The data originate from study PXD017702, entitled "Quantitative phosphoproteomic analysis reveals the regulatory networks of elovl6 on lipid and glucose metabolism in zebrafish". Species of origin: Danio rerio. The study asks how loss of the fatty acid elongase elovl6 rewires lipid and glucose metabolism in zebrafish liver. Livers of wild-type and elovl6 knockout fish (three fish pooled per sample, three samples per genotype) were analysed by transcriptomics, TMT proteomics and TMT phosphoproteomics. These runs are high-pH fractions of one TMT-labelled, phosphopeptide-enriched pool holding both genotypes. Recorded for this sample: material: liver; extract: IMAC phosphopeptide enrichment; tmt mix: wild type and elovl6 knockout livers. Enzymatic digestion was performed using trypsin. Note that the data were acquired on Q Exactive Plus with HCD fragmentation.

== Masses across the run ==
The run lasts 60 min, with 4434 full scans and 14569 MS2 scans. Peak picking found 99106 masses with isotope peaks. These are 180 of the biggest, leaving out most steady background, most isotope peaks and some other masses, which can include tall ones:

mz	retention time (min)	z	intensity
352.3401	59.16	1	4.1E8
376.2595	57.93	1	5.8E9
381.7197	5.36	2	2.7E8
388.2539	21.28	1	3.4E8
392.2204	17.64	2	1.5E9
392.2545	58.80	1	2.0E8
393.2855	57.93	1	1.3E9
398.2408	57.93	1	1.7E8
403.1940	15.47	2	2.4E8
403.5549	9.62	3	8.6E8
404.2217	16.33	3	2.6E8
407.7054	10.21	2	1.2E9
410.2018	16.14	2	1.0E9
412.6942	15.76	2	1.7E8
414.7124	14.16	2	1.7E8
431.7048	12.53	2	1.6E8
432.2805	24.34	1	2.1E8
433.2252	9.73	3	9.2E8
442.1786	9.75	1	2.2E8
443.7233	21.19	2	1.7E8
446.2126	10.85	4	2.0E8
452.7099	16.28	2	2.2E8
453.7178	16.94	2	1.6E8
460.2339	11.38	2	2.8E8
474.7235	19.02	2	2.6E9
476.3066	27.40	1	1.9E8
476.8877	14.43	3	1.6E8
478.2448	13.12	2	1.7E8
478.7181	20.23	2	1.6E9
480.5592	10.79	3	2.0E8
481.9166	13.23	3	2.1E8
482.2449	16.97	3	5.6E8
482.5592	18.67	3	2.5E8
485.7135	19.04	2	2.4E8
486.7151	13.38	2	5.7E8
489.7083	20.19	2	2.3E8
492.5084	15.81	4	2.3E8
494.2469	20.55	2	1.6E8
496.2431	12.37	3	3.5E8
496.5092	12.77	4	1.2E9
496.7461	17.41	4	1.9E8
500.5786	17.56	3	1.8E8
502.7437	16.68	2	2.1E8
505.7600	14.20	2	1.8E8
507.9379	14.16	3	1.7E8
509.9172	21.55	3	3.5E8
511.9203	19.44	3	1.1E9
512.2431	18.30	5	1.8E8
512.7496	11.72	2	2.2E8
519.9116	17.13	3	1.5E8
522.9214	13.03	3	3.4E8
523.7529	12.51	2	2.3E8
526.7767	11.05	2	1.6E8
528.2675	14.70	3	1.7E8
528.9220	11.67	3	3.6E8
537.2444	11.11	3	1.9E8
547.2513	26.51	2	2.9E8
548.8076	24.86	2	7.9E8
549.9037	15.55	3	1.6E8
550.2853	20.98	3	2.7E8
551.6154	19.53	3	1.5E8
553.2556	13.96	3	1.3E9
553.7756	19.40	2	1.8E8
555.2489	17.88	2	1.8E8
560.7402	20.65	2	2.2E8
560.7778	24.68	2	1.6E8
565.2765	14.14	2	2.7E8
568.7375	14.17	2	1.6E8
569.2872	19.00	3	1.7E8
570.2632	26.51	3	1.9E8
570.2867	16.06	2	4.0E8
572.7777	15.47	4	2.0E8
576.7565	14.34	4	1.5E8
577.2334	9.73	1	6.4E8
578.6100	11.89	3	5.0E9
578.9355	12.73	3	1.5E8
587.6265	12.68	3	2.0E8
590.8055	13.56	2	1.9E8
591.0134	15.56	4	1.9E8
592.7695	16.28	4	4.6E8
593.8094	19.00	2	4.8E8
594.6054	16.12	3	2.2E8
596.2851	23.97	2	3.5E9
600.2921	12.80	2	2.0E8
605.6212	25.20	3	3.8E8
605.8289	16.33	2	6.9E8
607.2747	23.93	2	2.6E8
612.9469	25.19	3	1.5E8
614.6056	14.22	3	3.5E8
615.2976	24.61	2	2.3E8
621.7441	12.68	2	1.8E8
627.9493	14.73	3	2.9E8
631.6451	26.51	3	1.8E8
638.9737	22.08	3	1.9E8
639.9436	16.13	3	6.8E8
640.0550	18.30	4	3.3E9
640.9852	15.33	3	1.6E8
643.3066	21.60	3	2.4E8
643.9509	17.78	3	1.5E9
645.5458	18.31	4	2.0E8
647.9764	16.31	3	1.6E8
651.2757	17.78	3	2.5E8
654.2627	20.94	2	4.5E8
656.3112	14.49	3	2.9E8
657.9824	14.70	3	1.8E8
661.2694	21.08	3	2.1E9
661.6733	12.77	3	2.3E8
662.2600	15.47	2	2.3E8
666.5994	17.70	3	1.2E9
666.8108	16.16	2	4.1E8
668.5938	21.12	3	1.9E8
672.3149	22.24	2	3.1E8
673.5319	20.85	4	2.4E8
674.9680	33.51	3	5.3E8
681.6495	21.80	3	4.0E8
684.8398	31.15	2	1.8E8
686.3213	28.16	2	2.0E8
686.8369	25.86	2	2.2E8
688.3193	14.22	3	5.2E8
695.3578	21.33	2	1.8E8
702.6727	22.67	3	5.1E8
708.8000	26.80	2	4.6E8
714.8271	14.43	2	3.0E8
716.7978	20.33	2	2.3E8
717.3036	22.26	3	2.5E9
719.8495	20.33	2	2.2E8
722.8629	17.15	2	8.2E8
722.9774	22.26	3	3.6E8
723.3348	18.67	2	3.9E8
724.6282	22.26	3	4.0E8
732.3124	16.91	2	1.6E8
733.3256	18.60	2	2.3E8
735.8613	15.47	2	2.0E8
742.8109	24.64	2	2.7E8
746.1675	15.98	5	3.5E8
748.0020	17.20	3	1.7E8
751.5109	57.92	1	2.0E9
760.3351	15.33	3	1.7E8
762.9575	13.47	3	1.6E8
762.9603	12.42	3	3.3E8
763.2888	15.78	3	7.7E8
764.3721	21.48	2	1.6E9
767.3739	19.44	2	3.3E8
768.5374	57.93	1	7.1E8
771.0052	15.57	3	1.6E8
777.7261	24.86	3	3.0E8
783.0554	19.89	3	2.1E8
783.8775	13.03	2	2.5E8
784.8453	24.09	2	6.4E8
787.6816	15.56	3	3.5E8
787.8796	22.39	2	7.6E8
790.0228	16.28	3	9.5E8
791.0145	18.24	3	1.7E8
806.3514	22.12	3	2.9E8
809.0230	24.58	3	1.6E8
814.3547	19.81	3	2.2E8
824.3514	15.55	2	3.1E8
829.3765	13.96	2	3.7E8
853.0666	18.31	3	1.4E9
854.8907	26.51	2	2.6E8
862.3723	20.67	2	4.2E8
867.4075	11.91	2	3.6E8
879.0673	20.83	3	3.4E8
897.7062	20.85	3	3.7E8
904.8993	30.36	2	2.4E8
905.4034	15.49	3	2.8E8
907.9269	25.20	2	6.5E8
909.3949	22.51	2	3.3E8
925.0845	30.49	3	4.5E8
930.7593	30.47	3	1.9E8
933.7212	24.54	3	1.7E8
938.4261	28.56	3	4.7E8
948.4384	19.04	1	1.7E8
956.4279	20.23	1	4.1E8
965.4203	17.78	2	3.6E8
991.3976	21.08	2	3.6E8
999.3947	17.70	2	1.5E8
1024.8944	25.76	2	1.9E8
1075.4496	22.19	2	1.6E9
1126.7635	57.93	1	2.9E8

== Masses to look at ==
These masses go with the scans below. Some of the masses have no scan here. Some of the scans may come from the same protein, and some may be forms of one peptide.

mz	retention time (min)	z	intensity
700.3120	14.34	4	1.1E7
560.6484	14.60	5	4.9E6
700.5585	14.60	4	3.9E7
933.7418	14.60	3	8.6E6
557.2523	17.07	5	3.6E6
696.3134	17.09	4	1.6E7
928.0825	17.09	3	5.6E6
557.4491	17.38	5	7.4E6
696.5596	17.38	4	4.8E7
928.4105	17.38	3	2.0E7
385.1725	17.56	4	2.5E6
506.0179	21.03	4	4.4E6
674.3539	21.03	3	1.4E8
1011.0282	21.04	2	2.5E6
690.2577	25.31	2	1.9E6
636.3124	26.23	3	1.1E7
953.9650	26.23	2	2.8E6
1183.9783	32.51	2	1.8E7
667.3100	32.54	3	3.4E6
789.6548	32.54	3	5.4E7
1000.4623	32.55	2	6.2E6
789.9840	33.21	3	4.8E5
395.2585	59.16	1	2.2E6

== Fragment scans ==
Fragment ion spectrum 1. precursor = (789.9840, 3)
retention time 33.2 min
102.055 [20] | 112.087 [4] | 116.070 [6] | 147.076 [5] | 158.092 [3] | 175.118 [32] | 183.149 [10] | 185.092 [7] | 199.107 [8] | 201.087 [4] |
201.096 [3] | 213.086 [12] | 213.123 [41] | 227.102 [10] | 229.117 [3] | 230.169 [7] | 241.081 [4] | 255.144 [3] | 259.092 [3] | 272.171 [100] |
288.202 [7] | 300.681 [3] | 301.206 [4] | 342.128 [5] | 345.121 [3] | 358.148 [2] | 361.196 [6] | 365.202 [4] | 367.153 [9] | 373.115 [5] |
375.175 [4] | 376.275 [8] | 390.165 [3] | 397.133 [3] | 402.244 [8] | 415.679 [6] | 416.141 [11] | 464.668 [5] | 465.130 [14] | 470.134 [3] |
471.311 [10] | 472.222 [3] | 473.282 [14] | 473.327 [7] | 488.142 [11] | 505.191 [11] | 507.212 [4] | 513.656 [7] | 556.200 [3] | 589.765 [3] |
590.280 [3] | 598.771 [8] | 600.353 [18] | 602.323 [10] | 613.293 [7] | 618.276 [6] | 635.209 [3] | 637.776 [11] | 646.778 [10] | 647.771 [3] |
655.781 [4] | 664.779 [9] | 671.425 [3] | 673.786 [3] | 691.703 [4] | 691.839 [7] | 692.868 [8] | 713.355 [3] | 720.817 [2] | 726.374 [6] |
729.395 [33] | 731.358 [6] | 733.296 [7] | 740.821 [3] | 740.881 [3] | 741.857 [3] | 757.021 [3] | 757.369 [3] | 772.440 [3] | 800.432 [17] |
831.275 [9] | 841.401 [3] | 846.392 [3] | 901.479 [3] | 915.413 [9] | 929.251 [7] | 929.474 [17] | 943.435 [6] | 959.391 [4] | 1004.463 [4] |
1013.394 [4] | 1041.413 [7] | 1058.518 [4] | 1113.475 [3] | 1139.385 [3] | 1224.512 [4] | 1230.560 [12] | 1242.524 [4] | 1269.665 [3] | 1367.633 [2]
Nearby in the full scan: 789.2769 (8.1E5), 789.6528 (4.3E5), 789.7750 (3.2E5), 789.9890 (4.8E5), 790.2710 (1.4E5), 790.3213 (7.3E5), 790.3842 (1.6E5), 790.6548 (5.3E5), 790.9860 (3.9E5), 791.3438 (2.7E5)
Best hit: (+229.16)-AGLEEAEES(+79.97)ES(+79.97)DEEANLR picked at isotope +1
Match probability: 99%
Other contenders: none in contention
Assigned peaks:
729.395 b5
175.118 y1
102.055 immonium E
600.353 b4
800.432 b6
929.474 b7
473.282 y4
471.311 b3
602.323 y5
915.413 y8-H3PO4
402.244 y3
230.169 intact tag
288.202 y2
1013.394 y8
112.087 immonium R-NH3
1058.518 b8
301.206 b1
772.440 a6
846.392 y7
158.092 y1-NH3
901.479 a7
713.355 y6-H2O

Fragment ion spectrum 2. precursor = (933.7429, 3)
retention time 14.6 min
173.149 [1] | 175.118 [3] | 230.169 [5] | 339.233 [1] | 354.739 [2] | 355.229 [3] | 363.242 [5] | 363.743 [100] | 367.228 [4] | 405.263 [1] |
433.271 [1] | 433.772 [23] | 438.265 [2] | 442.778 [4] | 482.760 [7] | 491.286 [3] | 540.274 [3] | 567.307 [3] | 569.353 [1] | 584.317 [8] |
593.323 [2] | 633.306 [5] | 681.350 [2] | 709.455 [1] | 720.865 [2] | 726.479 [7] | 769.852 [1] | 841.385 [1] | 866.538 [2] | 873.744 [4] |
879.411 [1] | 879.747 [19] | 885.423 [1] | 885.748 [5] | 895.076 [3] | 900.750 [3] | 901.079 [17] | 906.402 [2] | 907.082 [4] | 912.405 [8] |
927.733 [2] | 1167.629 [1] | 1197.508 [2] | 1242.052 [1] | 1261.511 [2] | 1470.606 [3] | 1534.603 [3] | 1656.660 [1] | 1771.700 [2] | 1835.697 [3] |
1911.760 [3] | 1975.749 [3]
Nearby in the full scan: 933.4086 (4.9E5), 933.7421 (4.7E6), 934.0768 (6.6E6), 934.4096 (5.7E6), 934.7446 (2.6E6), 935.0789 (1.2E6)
Best hit: (+229.16)-HAENC(+57.02)TGM(+15.99)DSADGEN(+0.98)GT(+79.97)PPK(+229.16)R
Match probability: 90%
Other contenders: none in contention
Assigned peaks:
363.743 y4^2
433.772 y6-H3PO4^2
901.079 p-H3PO4^3
912.405 p-CH4SO^3
584.317 y9-H3PO4^2
482.760 y6^2
726.479 y4
230.169 intact tag
633.306 y9^2
367.228 b1
540.274 y7^2
1975.749 b17-H3PO4
491.286 y7-H3PO4^2
567.307 b3
175.118 y1
1470.606 b12-CH4SO
1835.697 b15
355.229 y4-NH3^2
1534.603 b12
438.265 b2
1771.700 b15-CH4SO
927.733 p-H2O^3
1197.508 b9-CH4SO
1261.511 b9
681.350 b4
866.538 y6-H3PO4
720.865 y12-H3PO4^2
769.852 y12^2
405.263 y5-H3PO4^2
339.233 a1
1656.660 b14-CH4SO
1167.629 y9-H3PO4
841.385 b5
709.455 y4-NH3

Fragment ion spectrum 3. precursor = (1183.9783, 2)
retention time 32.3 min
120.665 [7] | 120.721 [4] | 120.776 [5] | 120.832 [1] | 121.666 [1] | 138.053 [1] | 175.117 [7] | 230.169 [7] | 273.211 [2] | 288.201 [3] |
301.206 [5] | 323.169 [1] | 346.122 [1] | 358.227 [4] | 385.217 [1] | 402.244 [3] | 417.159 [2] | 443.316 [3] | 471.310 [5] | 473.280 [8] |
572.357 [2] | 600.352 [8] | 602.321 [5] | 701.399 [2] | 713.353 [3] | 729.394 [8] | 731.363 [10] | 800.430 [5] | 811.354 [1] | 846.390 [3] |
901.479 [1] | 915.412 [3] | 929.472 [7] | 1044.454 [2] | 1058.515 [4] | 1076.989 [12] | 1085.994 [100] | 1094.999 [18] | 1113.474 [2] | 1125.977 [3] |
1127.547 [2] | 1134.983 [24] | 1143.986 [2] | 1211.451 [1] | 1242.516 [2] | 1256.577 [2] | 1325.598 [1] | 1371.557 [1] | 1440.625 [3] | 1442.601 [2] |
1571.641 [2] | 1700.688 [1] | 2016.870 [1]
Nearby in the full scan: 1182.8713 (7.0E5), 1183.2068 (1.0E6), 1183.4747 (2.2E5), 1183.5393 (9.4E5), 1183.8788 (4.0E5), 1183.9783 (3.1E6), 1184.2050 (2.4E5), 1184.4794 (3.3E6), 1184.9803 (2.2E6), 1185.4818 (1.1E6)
Best hit: (+229.16)-AGLEEAEES(+79.97)ES(+79.97)DEEANLR
Match probability: 99%
Other contenders: none in contention
Assigned peaks:
1134.983 p-H3PO4^2
731.363 y6
473.280 y4
729.394 b5
600.352 b4
175.117 y1
230.169 intact tag
929.472 b7
301.206 b1
471.310 b3
602.321 y5
800.430 b6
1058.515 b8
358.227 b2
846.390 y7
402.244 y3
288.201 y2
915.412 y8-H3PO4
443.316 a3
713.353 y6-H2O
273.211 a1
1044.454 y9-H3PO4
1256.577 b10-H3PO4
701.399 a5
572.357 a4
1211.451 y10-H3PO4
901.479 a7
385.217 y3-NH3

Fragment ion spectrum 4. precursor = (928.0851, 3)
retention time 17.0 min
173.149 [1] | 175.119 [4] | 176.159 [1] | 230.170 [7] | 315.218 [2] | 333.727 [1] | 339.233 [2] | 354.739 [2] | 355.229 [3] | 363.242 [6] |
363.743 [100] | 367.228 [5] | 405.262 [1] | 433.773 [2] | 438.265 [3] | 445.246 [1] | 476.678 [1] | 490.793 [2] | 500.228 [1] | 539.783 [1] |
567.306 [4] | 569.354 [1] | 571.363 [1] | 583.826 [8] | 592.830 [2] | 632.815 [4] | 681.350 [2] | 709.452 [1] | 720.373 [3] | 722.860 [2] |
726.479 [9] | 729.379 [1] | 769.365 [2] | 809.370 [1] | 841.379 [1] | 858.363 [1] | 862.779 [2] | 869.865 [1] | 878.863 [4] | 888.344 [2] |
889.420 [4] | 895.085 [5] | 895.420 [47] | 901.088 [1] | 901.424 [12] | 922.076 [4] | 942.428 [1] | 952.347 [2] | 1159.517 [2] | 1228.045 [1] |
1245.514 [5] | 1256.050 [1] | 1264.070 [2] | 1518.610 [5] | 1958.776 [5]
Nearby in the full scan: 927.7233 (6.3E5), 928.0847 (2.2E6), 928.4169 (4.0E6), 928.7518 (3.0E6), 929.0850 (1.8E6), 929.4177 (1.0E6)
Compared with scan 2, the neutral mass is about 16.97 Da lighter. Shared peaks include scan 2's b1, b2, b3, b4, b5, y1, y4 and y4^2.
Best hit: (+229.16)-HAENC(+57.02)TGMDSADGENGT(+79.97)PPK(+229.16)R
Match probability: 99%
Other contenders: none in contention
Assigned peaks:
363.743 y4^2
895.420 p-H3PO4^3
726.479 y4
583.826 y9-H3PO4^2
230.170 intact tag
1958.776 b17-H3PO4
1518.610 b12
1245.514 b9
367.228 b1
175.119 y1
632.815 y9^2
567.306 b3
922.076 p-H2O^3
720.373 y12-H3PO4^2
355.229 y4-NH3^2
438.265 b2
681.350 b4
339.233 a1
1159.517 y20-H3PO4^2
315.218 y3^2
490.793 y7-H3PO4^2
433.773 y6-H3PO4^2
769.365 y12^2
405.262 y5-H3PO4^2
709.452 y4-NH3
445.246 y5-H2O^2
841.379 b5
539.783 y7^2
500.228 b7^2
942.428 b6

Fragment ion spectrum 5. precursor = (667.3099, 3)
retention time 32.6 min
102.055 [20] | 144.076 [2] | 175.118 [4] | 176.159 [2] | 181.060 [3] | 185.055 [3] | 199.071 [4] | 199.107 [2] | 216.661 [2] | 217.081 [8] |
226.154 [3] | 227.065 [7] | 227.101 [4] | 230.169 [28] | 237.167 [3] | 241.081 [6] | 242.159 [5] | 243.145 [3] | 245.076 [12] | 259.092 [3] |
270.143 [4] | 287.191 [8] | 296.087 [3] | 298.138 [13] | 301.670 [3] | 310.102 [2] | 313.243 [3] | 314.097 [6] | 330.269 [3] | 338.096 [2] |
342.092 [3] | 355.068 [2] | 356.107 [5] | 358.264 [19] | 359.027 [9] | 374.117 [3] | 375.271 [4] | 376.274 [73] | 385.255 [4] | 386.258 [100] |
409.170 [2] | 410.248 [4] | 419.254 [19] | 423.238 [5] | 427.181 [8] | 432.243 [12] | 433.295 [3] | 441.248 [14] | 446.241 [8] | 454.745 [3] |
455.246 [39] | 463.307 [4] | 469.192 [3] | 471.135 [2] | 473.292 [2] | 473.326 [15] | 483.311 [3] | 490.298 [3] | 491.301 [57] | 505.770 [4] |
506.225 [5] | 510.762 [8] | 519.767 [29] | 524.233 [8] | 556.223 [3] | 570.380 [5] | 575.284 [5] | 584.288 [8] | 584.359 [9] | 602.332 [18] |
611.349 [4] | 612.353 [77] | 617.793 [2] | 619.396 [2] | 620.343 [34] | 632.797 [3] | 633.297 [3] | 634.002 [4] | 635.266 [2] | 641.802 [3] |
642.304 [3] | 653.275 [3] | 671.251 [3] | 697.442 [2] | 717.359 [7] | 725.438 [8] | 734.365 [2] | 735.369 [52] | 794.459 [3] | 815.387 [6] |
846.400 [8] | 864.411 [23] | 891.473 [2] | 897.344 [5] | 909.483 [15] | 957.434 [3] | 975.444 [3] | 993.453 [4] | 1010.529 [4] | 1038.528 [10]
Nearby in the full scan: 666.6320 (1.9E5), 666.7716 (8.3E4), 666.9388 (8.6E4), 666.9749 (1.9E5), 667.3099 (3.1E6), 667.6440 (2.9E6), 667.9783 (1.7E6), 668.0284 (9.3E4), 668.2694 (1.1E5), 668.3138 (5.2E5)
Best hit: (+229.16)-GVPEIS(+79.97)DEEDEDK(+229.16)
Match probability: 99%
Other contenders: none in contention
Assigned peaks:
386.258 b2
612.353 b4
376.274 y1
491.301 y2
735.369 y4
620.343 y3
230.169 intact tag
864.411 y5
102.055 immonium E
358.264 a2
602.332 y3-H2O
909.483 b7-H3PO4
245.076 internal DE
1038.528 b8-H3PO4
584.359 a4
725.438 b5
217.081 internal DE-CO
287.191 b1
846.400 y5-H2O
227.065 internal DE-H2O
717.359 y4-H2O
241.081 internal EE-H2O
356.107 internal DEE-H2O
227.101 internal PE
993.453 y6
483.311 b3
975.444 y6-H2O
374.117 internal DEE
794.459 b6-H3PO4
259.092 internal EE
301.670 y3-H2O^2
199.107 internal PE-CO
473.292 y2-H2O
697.442 a5

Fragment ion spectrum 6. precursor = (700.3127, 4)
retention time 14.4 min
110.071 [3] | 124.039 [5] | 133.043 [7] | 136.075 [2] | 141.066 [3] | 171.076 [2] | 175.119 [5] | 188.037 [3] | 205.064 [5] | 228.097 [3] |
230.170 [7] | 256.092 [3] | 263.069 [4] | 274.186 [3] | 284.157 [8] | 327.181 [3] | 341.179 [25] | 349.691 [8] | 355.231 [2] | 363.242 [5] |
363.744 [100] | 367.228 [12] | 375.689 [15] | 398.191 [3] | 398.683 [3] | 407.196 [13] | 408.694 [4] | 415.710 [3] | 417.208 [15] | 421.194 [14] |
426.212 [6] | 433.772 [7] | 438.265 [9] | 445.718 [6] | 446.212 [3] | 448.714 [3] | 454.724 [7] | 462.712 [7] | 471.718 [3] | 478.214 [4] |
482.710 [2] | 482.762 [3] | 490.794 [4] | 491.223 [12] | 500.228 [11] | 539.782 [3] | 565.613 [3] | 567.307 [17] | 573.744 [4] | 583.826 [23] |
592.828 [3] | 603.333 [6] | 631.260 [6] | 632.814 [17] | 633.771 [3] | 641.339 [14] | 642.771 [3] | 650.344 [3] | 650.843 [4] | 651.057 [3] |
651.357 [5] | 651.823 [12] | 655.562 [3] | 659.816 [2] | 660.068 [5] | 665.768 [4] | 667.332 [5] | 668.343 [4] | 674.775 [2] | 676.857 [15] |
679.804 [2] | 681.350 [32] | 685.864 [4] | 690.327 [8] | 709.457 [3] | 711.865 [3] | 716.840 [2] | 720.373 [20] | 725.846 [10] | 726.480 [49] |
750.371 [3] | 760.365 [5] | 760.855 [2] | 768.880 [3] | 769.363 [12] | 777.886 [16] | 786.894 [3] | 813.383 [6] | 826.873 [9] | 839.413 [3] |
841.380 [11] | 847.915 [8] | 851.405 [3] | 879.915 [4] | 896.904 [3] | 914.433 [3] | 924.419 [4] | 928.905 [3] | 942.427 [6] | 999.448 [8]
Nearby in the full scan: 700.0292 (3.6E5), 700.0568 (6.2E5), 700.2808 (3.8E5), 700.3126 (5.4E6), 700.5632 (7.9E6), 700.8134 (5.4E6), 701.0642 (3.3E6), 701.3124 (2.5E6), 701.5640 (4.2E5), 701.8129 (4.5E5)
Compared with scan 2, this peptide measures about 0.99 Da lighter. Recurring here: scan 2's b2, b3, b4, b5, y1, y4, y4^2 and y6^2. Shifted by that mass, divided by the ion's charge: scan 2's y7^2 to 539.782, y9^2 to 632.814, y12^2 to 769.363.
Best hit: (+229.16)-HAENC(+57.02)TGM(+15.99)DSADGENGT(+79.97)PPK(+229.16)R
Match probability: 99%
Other contenders: none in contention
Assigned peaks:
363.744 y4^2
726.480 y4
681.350 b4
341.179 b4^2
583.826 y9-H3PO4^2
720.373 y12-H3PO4^2
567.307 b3
632.814 y9^2
777.886 y13-H3PO4^2
676.857 y11-H3PO4^2
421.194 b5^2
641.339 y10-H3PO4^2
491.223 b7-H2O^2
769.363 y12^2
367.228 b1
841.380 b5
500.228 b7^2
725.846 y11^2
826.873 y13^2
438.265 b2
690.327 y10^2
284.157 b3^2
999.448 b7
230.170 intact tag
433.772 y6-H3PO4^2
133.043 immonium C(cam)
462.712 b6-H2O^2
942.427 b6
631.260 b9^2
813.383 a5
175.119 y1
205.064 internal GM(+15.99)
924.419 b6-H2O
879.915 y15-H3PO4^2
263.069 internal M(+15.99)D
665.768 b10-H2O^2
573.744 b8^2
490.794 y7-H3PO4^2
851.405 y14-H3PO4^2
471.718 b6^2
928.905 y15^2
709.457 y4-NH3
110.071 immonium H
539.782 y7^2
896.904 y15-CH4SO^2
482.762 y6^2
914.433 a6
674.775 b10^2
760.855 y12-NH3^2
355.231 y4-NH3^2
716.840 y11-H2O^2

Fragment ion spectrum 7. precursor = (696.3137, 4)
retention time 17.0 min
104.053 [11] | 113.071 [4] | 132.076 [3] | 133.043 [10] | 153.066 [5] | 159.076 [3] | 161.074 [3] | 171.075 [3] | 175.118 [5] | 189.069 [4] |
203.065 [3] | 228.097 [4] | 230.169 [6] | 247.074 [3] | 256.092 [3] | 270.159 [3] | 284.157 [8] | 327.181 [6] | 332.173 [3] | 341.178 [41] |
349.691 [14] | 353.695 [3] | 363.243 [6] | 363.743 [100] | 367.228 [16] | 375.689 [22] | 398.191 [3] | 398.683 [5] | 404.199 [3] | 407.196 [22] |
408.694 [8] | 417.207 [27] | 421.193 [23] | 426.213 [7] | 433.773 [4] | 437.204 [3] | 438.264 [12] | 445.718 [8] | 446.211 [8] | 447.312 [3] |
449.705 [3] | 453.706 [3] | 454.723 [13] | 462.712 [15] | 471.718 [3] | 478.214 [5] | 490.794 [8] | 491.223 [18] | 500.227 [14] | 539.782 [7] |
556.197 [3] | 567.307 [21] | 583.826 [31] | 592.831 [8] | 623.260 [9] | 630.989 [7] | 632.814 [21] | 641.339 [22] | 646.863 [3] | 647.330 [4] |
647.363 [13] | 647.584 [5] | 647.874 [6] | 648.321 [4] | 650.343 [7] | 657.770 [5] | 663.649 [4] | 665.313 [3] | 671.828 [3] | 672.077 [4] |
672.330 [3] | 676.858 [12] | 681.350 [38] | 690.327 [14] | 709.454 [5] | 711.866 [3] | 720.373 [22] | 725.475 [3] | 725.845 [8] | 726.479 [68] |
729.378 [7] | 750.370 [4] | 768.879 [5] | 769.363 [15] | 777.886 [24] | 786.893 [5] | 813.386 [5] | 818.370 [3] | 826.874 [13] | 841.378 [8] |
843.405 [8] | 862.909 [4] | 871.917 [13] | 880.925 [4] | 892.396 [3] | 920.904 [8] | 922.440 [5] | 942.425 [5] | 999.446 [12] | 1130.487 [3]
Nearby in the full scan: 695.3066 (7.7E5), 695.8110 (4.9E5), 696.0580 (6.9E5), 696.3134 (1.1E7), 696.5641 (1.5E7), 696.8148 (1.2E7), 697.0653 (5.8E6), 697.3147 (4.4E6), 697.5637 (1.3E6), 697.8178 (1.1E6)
The same neutral mass as scan 4, at another charge and at about the same time. Shared peaks include scan 4's b6, b7^2, y1, y4, y4^2, y7^2, y9^2 and y12^2.
Best hit: (+229.16)-HAENC(+57.02)TGMDSADGENGT(+79.97)PPK(+229.16)R
Match probability: 99%
Other contenders: none in contention
Assigned peaks:
363.743 y4^2
726.479 y4
341.178 b4^2
681.350 b4
583.826 y9-H3PO4^2
777.886 y13-H3PO4^2
421.193 b5^2
720.373 y12-H3PO4^2
641.339 y10-H3PO4^2
567.307 b3
632.814 y9^2
491.223 b7-H2O^2
367.228 b1
769.363 y12^2
462.712 b6-H2O^2
500.227 b7^2
690.327 y10^2
871.917 y15-H3PO4^2
826.874 y13^2
438.264 b2
676.858 y11-H3PO4^2
999.446 b7
104.053 immonium M
133.043 immonium C(cam)
623.260 b9^2
725.845 y11^2
841.378 b5
284.157 b3^2
843.405 y14-H3PO4^2
490.794 y7-H3PO4^2
920.904 y15^2
539.782 y7^2
230.169 intact tag
709.454 y4-NH3
813.386 a5
657.770 b10-H2O^2
175.118 y1
922.440 y16-H3PO4^2
942.425 b6
433.773 y6-H3PO4^2
189.069 internal GM
203.065 internal DS
247.074 internal MD
332.173 b4-H2O^2
159.076 internal TG
161.074 internal GM-CO
892.396 y14^2
471.718 b6^2
1130.487 b8

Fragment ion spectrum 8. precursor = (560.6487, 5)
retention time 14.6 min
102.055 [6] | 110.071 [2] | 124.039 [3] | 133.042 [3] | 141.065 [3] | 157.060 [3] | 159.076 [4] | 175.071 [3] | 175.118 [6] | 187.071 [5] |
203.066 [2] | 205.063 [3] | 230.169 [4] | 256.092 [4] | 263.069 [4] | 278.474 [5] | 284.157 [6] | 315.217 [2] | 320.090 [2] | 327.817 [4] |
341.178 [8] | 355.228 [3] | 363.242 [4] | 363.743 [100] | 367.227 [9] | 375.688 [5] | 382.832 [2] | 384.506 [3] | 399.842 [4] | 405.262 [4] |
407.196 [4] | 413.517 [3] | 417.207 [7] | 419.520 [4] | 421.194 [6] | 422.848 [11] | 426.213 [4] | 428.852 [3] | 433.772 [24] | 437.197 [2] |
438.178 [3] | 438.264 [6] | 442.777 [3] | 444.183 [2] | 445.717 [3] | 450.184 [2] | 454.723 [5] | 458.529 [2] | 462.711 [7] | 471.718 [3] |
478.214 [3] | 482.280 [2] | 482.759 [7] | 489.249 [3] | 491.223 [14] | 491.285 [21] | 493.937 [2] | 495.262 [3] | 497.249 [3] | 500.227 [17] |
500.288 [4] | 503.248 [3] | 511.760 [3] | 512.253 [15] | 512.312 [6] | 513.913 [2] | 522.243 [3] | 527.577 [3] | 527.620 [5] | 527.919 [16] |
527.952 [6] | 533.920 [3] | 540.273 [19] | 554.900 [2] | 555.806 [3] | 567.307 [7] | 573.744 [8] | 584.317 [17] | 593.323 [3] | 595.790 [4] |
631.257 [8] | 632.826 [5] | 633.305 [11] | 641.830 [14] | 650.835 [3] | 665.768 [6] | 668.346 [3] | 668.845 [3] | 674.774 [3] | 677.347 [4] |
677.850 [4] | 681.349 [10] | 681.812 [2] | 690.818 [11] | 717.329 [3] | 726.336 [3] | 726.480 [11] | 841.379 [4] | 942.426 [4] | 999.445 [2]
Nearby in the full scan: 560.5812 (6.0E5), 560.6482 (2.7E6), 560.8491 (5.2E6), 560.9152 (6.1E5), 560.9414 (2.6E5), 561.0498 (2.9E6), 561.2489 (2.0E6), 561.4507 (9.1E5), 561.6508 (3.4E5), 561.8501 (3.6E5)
The same neutral mass as scan 2, at another charge and at about the same time. Shared peaks include scan 2's b4, b5, y1, y4, y4^2, y6^2, y7^2 and y9^2.
Best hit: (+229.16)-HAENC(+57.02)TGM(+15.99)DSADGEN(+0.98)GT(+79.97)PPK(+229.16)R
Match probability: 90%
Other contenders: none in contention
Assigned peaks:
363.743 y4^2
433.772 y6-H3PO4^2
491.285 y7-H3PO4^2
540.273 y7^2
584.317 y9-H3PO4^2
500.227 b7^2
491.223 b7-H2O^2
641.830 y10-H3PO4^2
633.305 y9^2
690.818 y10^2
726.480 y4
681.349 b4
367.227 b1
573.744 b8^2
341.178 b4^2
631.257 b9^2
567.307 b3
482.759 y6^2
462.711 b6-H2O^2
421.194 b5^2
175.118 y1
665.768 b10-H2O^2
284.157 b3^2
438.264 b2
102.055 immonium E
187.071 internal AD
159.076 internal TG
677.850 y11-H3PO4^2+i
263.069 internal M(+15.99)D
677.347 y11-H3PO4^2
595.790 y8-H2O^2
841.379 b5
942.426 b6
230.169 intact tag
405.262 y5-H3PO4^2
175.071 internal DS-CO
726.336 y11^2
674.774 b10^2
717.329 y11-H2O^2
141.065 internal TG-H2O
471.718 b6^2
205.063 internal GM(+15.99)
355.228 y4-NH3^2
555.806 y8-H3PO4^2
133.042 immonium C(cam)
203.066 internal DS
681.812 y10-H2O^2
320.090 internal GM(+15.99)D
315.217 y3^2
999.445 b7
110.071 immonium H

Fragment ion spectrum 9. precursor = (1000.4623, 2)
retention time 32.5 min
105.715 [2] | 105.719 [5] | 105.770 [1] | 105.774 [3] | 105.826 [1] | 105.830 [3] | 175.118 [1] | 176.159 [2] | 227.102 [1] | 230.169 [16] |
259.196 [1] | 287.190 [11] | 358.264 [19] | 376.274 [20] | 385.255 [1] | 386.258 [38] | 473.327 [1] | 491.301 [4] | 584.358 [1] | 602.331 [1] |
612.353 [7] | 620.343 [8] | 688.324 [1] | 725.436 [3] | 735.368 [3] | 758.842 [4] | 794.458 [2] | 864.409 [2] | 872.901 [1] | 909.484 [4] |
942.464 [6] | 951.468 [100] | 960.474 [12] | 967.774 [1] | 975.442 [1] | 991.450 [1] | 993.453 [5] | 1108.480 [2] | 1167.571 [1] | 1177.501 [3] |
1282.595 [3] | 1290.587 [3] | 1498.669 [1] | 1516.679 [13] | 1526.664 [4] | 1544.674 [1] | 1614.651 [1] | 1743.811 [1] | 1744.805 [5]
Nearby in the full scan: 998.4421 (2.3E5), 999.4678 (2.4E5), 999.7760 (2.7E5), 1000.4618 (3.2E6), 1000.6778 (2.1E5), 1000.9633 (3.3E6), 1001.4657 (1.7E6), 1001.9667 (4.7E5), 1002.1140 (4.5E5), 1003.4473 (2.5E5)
Same neutral mass as scan 5, in a different charge state and at about the same time. Shared peaks include scan 5's b4, b5, y1, y2, y3, y4, y5 and y6.
Best hit: (+229.16)-GVPEIS(+79.97)DEEDEDK(+229.16)
Match probability: 99%
Other contenders: none in contention
Assigned peaks:
951.468 p-H3PO4^2
386.258 b2
376.274 y1
358.264 a2
230.169 intact tag
1516.679 y11-H3PO4
287.190 b1
620.343 y3
612.353 b4
993.453 y6
758.842 y11-H3PO4^2
909.484 b7-H3PO4
1526.664 b12-H3PO4
491.301 y2
725.436 b5
1282.595 b10-H3PO4
1290.587 y9-H3PO4
1177.501 y8-H3PO4
735.368 y4
794.458 b6-H3PO4
864.409 y5
1108.480 y7
227.102 internal PE
975.442 y6-H2O
584.358 a4
1614.651 y11
259.196 a1
602.331 y3-H2O
991.450 p-H2O^2
1167.571 b9-H3PO4

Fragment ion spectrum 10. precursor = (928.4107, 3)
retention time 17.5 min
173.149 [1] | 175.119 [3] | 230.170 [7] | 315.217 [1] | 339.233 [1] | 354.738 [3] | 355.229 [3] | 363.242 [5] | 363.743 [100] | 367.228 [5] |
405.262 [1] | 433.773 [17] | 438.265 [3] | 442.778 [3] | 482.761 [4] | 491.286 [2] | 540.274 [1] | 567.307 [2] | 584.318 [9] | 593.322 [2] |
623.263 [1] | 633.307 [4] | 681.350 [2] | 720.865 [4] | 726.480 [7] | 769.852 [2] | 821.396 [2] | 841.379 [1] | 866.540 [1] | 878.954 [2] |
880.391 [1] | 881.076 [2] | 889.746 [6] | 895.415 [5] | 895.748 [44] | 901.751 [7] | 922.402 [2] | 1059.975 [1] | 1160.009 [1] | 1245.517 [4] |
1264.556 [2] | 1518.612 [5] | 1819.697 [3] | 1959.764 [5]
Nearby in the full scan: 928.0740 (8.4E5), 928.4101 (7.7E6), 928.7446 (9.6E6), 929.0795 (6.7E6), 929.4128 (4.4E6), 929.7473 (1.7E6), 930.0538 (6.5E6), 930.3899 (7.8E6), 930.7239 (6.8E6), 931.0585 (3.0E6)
Against scan 4, the neutral mass is about 0.98 Da heavier. Shared peaks include scan 4's b4, b5, b9, b12, y1, y3^2, y4 and y4^2. Shifted by that mass, divided by the ion's charge: scan 4's y7^2 to 540.274, y9^2 to 633.307, y12^2 to 769.852.
Best hit: (+229.16)-HAENC(+57.02)TGMDSADGEN(+0.98)GT(+79.97)PPK(+229.16)R
Match probability: 90%
Other contenders: none in contention
Assigned peaks:
363.743 y4^2
895.748 p-H3PO4^3
433.773 y6-H3PO4^2
584.318 y9-H3PO4^2
726.480 y4
230.170 intact tag
1959.764 b17-H3PO4
1518.612 b12
367.228 b1
633.307 y9^2
1245.517 b9
720.865 y12-H3PO4^2
482.761 y6^2
175.119 y1
1819.697 b15
438.265 b2
355.229 y4-NH3^2
567.307 b3
922.402 p-H2O^3
491.286 y7-H3PO4^2
681.350 b4
769.852 y12^2
866.540 y6-H3PO4
405.262 y5-H3PO4^2
315.217 y3^2
540.274 y7^2
1160.009 y20-H3PO4^2
339.233 a1
841.379 b5
1059.975 y18-H3PO4^2
623.263 b9^2

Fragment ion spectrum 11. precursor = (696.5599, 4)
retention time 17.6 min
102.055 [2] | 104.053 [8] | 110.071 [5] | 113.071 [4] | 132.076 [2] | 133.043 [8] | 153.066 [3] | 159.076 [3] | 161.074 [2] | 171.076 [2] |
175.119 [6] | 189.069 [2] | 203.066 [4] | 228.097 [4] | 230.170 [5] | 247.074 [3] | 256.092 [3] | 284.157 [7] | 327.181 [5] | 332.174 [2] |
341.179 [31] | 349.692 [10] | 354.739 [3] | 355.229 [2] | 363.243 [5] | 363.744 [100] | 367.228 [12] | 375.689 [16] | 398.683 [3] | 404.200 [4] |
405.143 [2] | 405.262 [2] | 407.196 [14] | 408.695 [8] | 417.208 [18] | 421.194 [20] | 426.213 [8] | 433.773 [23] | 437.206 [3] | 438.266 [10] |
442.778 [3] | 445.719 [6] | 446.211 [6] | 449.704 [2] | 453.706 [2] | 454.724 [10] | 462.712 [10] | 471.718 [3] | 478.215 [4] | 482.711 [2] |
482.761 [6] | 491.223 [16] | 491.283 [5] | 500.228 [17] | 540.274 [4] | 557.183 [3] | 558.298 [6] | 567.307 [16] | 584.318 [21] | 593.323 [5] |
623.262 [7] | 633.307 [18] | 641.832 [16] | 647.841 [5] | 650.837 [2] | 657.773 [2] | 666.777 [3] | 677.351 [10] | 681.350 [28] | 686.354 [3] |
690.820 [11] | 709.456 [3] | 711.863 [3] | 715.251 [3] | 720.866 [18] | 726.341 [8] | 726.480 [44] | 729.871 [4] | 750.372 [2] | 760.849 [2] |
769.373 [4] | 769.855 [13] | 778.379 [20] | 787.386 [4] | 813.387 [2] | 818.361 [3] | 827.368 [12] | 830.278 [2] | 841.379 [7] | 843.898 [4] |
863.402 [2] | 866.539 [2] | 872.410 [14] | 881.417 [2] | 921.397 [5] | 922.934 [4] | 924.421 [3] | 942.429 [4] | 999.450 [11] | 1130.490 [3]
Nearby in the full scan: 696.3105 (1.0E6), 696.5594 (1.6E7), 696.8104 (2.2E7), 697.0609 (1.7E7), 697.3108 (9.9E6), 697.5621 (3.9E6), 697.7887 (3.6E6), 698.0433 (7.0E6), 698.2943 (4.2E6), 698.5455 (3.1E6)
Same neutral mass as scan 10, in a different charge state and at about the same time. The peaks in common include that scan's b9^2, y1, y4, y4^2, y6^2, y7^2, y9^2 and y12^2.
Best hit: (+229.16)-HAENC(+57.02)TGMDSADGEN(+0.98)GT(+79.97)PPK(+229.16)R
Match probability: 90%
Other contenders: none in contention
Assigned peaks:
363.744 y4^2
726.480 y4
341.179 b4^2
681.350 b4
433.773 y6-H3PO4^2
584.318 y9-H3PO4^2
421.194 b5^2
778.379 y13-H3PO4^2
720.866 y12-H3PO4^2
633.307 y9^2
500.228 b7^2
491.223 b7-H2O^2
641.832 y10-H3PO4^2
567.307 b3
872.410 y15-H3PO4^2
769.855 y12^2
827.368 y13^2
367.228 b1
690.820 y10^2
999.450 b7
438.266 b2
677.351 y11-H3PO4^2
462.712 b6-H2O^2
726.341 y11^2
133.043 immonium C(cam)
104.053 immonium M
841.379 b5
623.262 b9^2
284.157 b3^2
482.761 y6^2
175.119 y1
921.397 y15^2
230.170 intact tag
110.071 immonium H
491.283 y7-H3PO4^2
540.274 y7^2
922.934 y16-H3PO4^2
843.898 y14-H3PO4^2
203.066 internal DS
942.429 b6
159.076 internal TG
1130.490 b8
709.456 y4-NH3
247.074 internal MD
471.718 b6^2
666.777 b10^2
818.361 y13-H2O^2
924.421 b6-H2O
405.262 y5-H3PO4^2
355.229 y4-NH3^2
657.773 b10-H2O^2
760.849 y12-H2O^2
813.387 a5
405.143 internal TGMD
332.174 b4-H2O^2
161.074 internal GM-CO
189.069 internal GM
866.539 y6-H3PO4
102.055 immonium E

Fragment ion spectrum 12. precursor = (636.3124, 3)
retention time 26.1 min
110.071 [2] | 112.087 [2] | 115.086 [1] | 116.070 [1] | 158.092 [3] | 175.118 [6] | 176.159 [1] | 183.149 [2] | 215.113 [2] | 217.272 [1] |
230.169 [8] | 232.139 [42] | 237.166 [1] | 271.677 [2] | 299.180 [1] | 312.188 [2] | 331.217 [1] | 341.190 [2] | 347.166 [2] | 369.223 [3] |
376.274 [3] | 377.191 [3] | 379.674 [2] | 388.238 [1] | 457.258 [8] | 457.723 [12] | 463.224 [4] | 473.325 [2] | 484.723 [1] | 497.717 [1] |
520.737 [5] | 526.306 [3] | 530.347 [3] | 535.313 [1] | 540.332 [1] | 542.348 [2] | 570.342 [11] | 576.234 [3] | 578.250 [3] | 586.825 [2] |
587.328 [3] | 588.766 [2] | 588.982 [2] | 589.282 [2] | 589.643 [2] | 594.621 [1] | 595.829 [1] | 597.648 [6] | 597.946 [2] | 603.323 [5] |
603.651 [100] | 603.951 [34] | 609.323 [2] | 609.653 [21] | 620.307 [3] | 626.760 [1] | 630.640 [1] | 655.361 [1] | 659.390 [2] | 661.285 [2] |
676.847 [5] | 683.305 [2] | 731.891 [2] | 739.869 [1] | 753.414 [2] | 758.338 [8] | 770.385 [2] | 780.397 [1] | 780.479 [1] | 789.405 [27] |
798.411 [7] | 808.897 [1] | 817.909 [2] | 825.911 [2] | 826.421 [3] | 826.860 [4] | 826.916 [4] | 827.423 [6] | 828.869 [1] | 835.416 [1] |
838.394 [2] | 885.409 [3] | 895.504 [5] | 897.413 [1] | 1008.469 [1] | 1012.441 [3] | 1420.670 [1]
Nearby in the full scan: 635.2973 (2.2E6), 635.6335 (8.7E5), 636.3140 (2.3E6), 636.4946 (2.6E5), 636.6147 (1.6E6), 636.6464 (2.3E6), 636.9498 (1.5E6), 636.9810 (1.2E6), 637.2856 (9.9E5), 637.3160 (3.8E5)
Best hit: (+229.16)-TGS(+79.97)LPLDRPGQEDGR
Match probability: 99%
Other contenders: none in contention
Assigned peaks:
603.651 p-H3PO4^3
232.139 y2
789.405 b13-H3PO4^2
457.723 y8^2
570.342 b4-H3PO4
758.338 y7
230.169 intact tag
457.258 b3-H3PO4
175.118 y1
895.504 b7-H3PO4
676.847 y12^2
526.306 b8-H3PO4^2
620.307 y11^2
158.092 y1-NH3
1012.441 y9-NH3
347.166 y3
379.674 y7^2
838.394 b13^2
731.891 b12-H3PO4^2
112.087 immonium R-NH3
215.113 y2-NH3
817.909 b14-H3PO4^2
661.285 y6
739.869 y14-H3PO4^2
630.640 p-NH3^3
780.479 b6-H3PO4
388.238 b2
897.413 y8-NH3
331.217 b1

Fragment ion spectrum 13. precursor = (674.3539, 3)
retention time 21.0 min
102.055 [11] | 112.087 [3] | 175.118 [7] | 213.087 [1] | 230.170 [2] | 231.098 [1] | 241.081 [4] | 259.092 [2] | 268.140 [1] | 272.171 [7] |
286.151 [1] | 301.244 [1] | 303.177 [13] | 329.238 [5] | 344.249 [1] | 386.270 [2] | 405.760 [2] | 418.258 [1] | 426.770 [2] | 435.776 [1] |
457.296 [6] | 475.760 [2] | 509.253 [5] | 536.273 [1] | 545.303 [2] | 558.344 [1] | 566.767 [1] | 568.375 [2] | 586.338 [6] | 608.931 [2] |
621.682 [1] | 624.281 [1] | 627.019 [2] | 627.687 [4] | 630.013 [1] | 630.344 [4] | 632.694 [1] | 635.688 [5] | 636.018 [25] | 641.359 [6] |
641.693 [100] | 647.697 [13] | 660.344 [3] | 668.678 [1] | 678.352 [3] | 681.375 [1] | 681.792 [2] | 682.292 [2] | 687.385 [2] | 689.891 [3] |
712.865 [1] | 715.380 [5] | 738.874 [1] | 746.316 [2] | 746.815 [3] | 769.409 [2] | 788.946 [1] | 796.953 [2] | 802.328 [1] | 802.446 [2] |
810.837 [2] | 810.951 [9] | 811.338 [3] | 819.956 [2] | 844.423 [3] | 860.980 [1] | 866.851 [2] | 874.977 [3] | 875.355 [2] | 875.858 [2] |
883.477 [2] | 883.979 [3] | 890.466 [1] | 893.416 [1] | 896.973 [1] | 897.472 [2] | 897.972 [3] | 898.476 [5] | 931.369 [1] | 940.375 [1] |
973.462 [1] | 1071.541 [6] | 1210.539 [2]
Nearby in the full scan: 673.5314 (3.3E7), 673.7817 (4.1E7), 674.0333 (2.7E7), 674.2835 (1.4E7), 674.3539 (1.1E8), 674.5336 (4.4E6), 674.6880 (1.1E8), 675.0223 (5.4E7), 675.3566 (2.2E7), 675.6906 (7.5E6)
Best hit: (+229.16)-RLS(+79.97)QRPTAQELEQR
Match probability: 99%
Other contenders: none in contention
Assigned peaks:
641.693 p-H3PO4^3
303.177 y2
102.055 immonium E
810.951 b12-H3PO4^2
175.118 y1
1071.541 y9
874.977 b13-H3PO4^2
678.352 y11^2
689.891 b10-H3PO4^2
112.087 immonium R-NH3
230.170 intact tag
475.760 b5^2
545.303 y4
568.375 b3-H3PO4
769.409 y13-H3PO4^2
386.270 b1
426.770 b5-H3PO4^2
738.874 b10^2
712.865 y12-H3PO4^2
286.151 y2-NH3
668.678 p-NH3^3
536.273 y9^2

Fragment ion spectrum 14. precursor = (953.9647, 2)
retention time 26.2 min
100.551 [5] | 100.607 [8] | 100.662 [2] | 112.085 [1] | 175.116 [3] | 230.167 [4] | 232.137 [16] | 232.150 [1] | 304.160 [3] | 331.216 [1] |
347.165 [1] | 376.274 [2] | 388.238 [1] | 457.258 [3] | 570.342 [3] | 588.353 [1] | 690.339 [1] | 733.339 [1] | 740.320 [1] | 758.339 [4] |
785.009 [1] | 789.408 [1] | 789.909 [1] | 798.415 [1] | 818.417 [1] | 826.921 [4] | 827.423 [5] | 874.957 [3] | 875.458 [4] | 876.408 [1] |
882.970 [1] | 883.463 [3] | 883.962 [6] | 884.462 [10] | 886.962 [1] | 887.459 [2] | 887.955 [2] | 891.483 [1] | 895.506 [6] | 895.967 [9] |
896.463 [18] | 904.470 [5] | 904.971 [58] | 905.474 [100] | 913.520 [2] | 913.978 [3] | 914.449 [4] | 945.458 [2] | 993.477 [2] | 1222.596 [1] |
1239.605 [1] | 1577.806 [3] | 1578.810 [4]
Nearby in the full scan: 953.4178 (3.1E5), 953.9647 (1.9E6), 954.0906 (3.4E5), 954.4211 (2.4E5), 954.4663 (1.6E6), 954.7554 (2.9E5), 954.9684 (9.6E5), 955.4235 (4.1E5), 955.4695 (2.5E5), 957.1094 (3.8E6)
Same neutral mass as scan 12, in a different charge state and at about the same time. Shared peaks include scan 12's b1, b2, y1, y2, y3 and y7.
Best hit: (+229.16)-TGS(+79.97)LPLDRPGQEDGR
Match probability: 99%
Other contenders: none in contention
Assigned peaks:
905.474 p-H3PO4^2+i
904.971 p-H3PO4^2
232.137 y2
895.506 b7-H3PO4
230.167 intact tag
758.339 y7
1578.810 b13-H3PO4+i
914.449 y8
175.116 y1
570.342 b4-H3PO4
457.258 b3-H3PO4
1577.806 b13-H3PO4
993.477 b7
945.458 p-NH3^2
347.165 y3
331.216 b1
1222.596 y11-NH3
388.238 b2
1239.605 y11
789.909 b13-H3PO4^2+i
740.320 y7-H2O
112.085 immonium R-NH3
789.408 b13-H3PO4^2

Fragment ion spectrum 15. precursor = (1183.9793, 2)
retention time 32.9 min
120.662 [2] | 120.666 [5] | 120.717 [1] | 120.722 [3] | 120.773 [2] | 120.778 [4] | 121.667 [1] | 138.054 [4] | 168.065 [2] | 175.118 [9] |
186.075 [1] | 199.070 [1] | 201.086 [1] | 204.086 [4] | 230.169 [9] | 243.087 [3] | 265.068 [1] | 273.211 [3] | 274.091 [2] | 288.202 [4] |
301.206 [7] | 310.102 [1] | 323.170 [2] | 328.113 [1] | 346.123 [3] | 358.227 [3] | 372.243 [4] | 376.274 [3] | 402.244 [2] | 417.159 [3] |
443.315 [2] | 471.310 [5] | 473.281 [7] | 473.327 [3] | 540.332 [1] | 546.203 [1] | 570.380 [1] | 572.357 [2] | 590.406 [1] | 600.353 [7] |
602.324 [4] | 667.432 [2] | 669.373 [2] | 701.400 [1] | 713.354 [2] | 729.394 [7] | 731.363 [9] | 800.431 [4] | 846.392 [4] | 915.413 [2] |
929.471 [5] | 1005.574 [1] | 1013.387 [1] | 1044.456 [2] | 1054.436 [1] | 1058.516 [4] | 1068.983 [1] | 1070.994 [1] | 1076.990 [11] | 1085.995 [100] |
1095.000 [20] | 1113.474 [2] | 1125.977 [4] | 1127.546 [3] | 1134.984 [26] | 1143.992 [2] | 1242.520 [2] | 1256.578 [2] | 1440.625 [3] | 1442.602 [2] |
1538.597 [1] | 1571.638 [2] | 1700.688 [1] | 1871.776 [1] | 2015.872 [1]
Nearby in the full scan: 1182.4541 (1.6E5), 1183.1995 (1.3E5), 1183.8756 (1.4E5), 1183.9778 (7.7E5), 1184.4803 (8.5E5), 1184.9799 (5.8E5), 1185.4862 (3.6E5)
Same precursor as scan 3. Recurring here: that scan's b8, y1, y2, y3, y4, y5, y6 and y7.
Best hit: (+229.16)-AGLEEAEES(+79.97)ES(+79.97)DEEANLR
Match probability: 99%
Other contenders: none in contention
Assigned peaks:
1134.984 p-H3PO4^2
731.363 y6
175.118 y1
230.169 intact tag
473.281 y4
301.206 b1
600.353 b4
729.394 b5
929.471 b7
471.310 b3
1058.516 b8
800.431 b6
602.324 y5
288.202 y2
846.392 y7
358.227 b2
273.211 a1
1127.546 b9-H3PO4
443.315 a3
402.244 y3
915.413 y8-H3PO4
1044.456 y9-H3PO4
713.354 y6-H2O
1256.578 b10-H3PO4
572.357 a4
701.400 a5
1538.597 b12-H3PO4
1013.387 y8

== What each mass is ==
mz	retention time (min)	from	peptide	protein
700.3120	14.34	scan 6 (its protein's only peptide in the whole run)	(+229.16)-HAENC(+57.02)TGM(+15.99)DSADGENGT(+79.97)PPK(+229.16)R	ctcf (rests on one peptide)
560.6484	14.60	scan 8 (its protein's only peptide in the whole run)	(+229.16)-HAENC(+57.02)TGM(+15.99)DSADGEN(+0.98)GT(+79.97)PPK(+229.16)R	ctcf (rests on one peptide)
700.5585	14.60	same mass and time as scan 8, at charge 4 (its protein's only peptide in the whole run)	(+229.16)-HAENC(+57.02)TGM(+15.99)DSADGEN(+0.98)GT(+79.97)PPK(+229.16)R	ctcf (rests on one peptide)
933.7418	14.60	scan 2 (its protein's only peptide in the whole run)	(+229.16)-HAENC(+57.02)TGM(+15.99)DSADGEN(+0.98)GT(+79.97)PPK(+229.16)R	ctcf (rests on one peptide)
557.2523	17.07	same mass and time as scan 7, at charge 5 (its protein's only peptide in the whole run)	(+229.16)-HAENC(+57.02)TGMDSADGENGT(+79.97)PPK(+229.16)R	ctcf (rests on one peptide)
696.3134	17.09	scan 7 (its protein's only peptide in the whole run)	(+229.16)-HAENC(+57.02)TGMDSADGENGT(+79.97)PPK(+229.16)R	ctcf (rests on one peptide)
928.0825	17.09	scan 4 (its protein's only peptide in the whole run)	(+229.16)-HAENC(+57.02)TGMDSADGENGT(+79.97)PPK(+229.16)R	ctcf (rests on one peptide)
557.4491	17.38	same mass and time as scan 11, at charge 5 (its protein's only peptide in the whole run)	(+229.16)-HAENC(+57.02)TGMDSADGEN(+0.98)GT(+79.97)PPK(+229.16)R	ctcf (rests on one peptide)
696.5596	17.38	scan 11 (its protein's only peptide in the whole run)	(+229.16)-HAENC(+57.02)TGMDSADGEN(+0.98)GT(+79.97)PPK(+229.16)R	ctcf (rests on one peptide)
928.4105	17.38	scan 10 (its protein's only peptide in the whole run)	(+229.16)-HAENC(+57.02)TGMDSADGEN(+0.98)GT(+79.97)PPK(+229.16)R	ctcf (rests on one peptide)
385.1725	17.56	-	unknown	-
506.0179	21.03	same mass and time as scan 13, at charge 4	(+229.16)-RLS(+79.97)QRPTAQELEQR	phactr4a
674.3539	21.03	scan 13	(+229.16)-RLS(+79.97)QRPTAQELEQR	phactr4a
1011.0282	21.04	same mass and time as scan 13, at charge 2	(+229.16)-RLS(+79.97)QRPTAQELEQR	phactr4a
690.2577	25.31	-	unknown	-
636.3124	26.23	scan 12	(+229.16)-TGS(+79.97)LPLDRPGQEDGR	phactr4a
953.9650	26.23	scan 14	(+229.16)-TGS(+79.97)LPLDRPGQEDGR	phactr4a
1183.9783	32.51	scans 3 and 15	(+229.16)-AGLEEAEES(+79.97)ES(+79.97)DEEANLR	utp3
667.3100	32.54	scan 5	(+229.16)-GVPEIS(+79.97)DEEDEDK(+229.16)	utp3
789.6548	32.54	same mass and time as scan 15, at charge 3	(+229.16)-AGLEEAEES(+79.97)ES(+79.97)DEEANLR	utp3
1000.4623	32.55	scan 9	(+229.16)-GVPEIS(+79.97)DEEDEDK(+229.16)	utp3
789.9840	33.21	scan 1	(+229.16)-AGLEEAEES(+79.97)ES(+79.97)DEEANLR picked at isotope +1	utp3
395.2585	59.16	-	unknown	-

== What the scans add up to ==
- Scans 1, 3, 5, 9 and 15: 2 peptides of Something about silencing protein 10 (utp3, Q66I02). These scans cover residues 60-72 and 347-364 of its 470 residues.
- Scans 12, 13 and 14: 2 peptides of Phosphatase and actin regulator 4 (phactr4a, A0AB13A991). These scans cover residues 195-209 and 942-955 of its 1056 residues.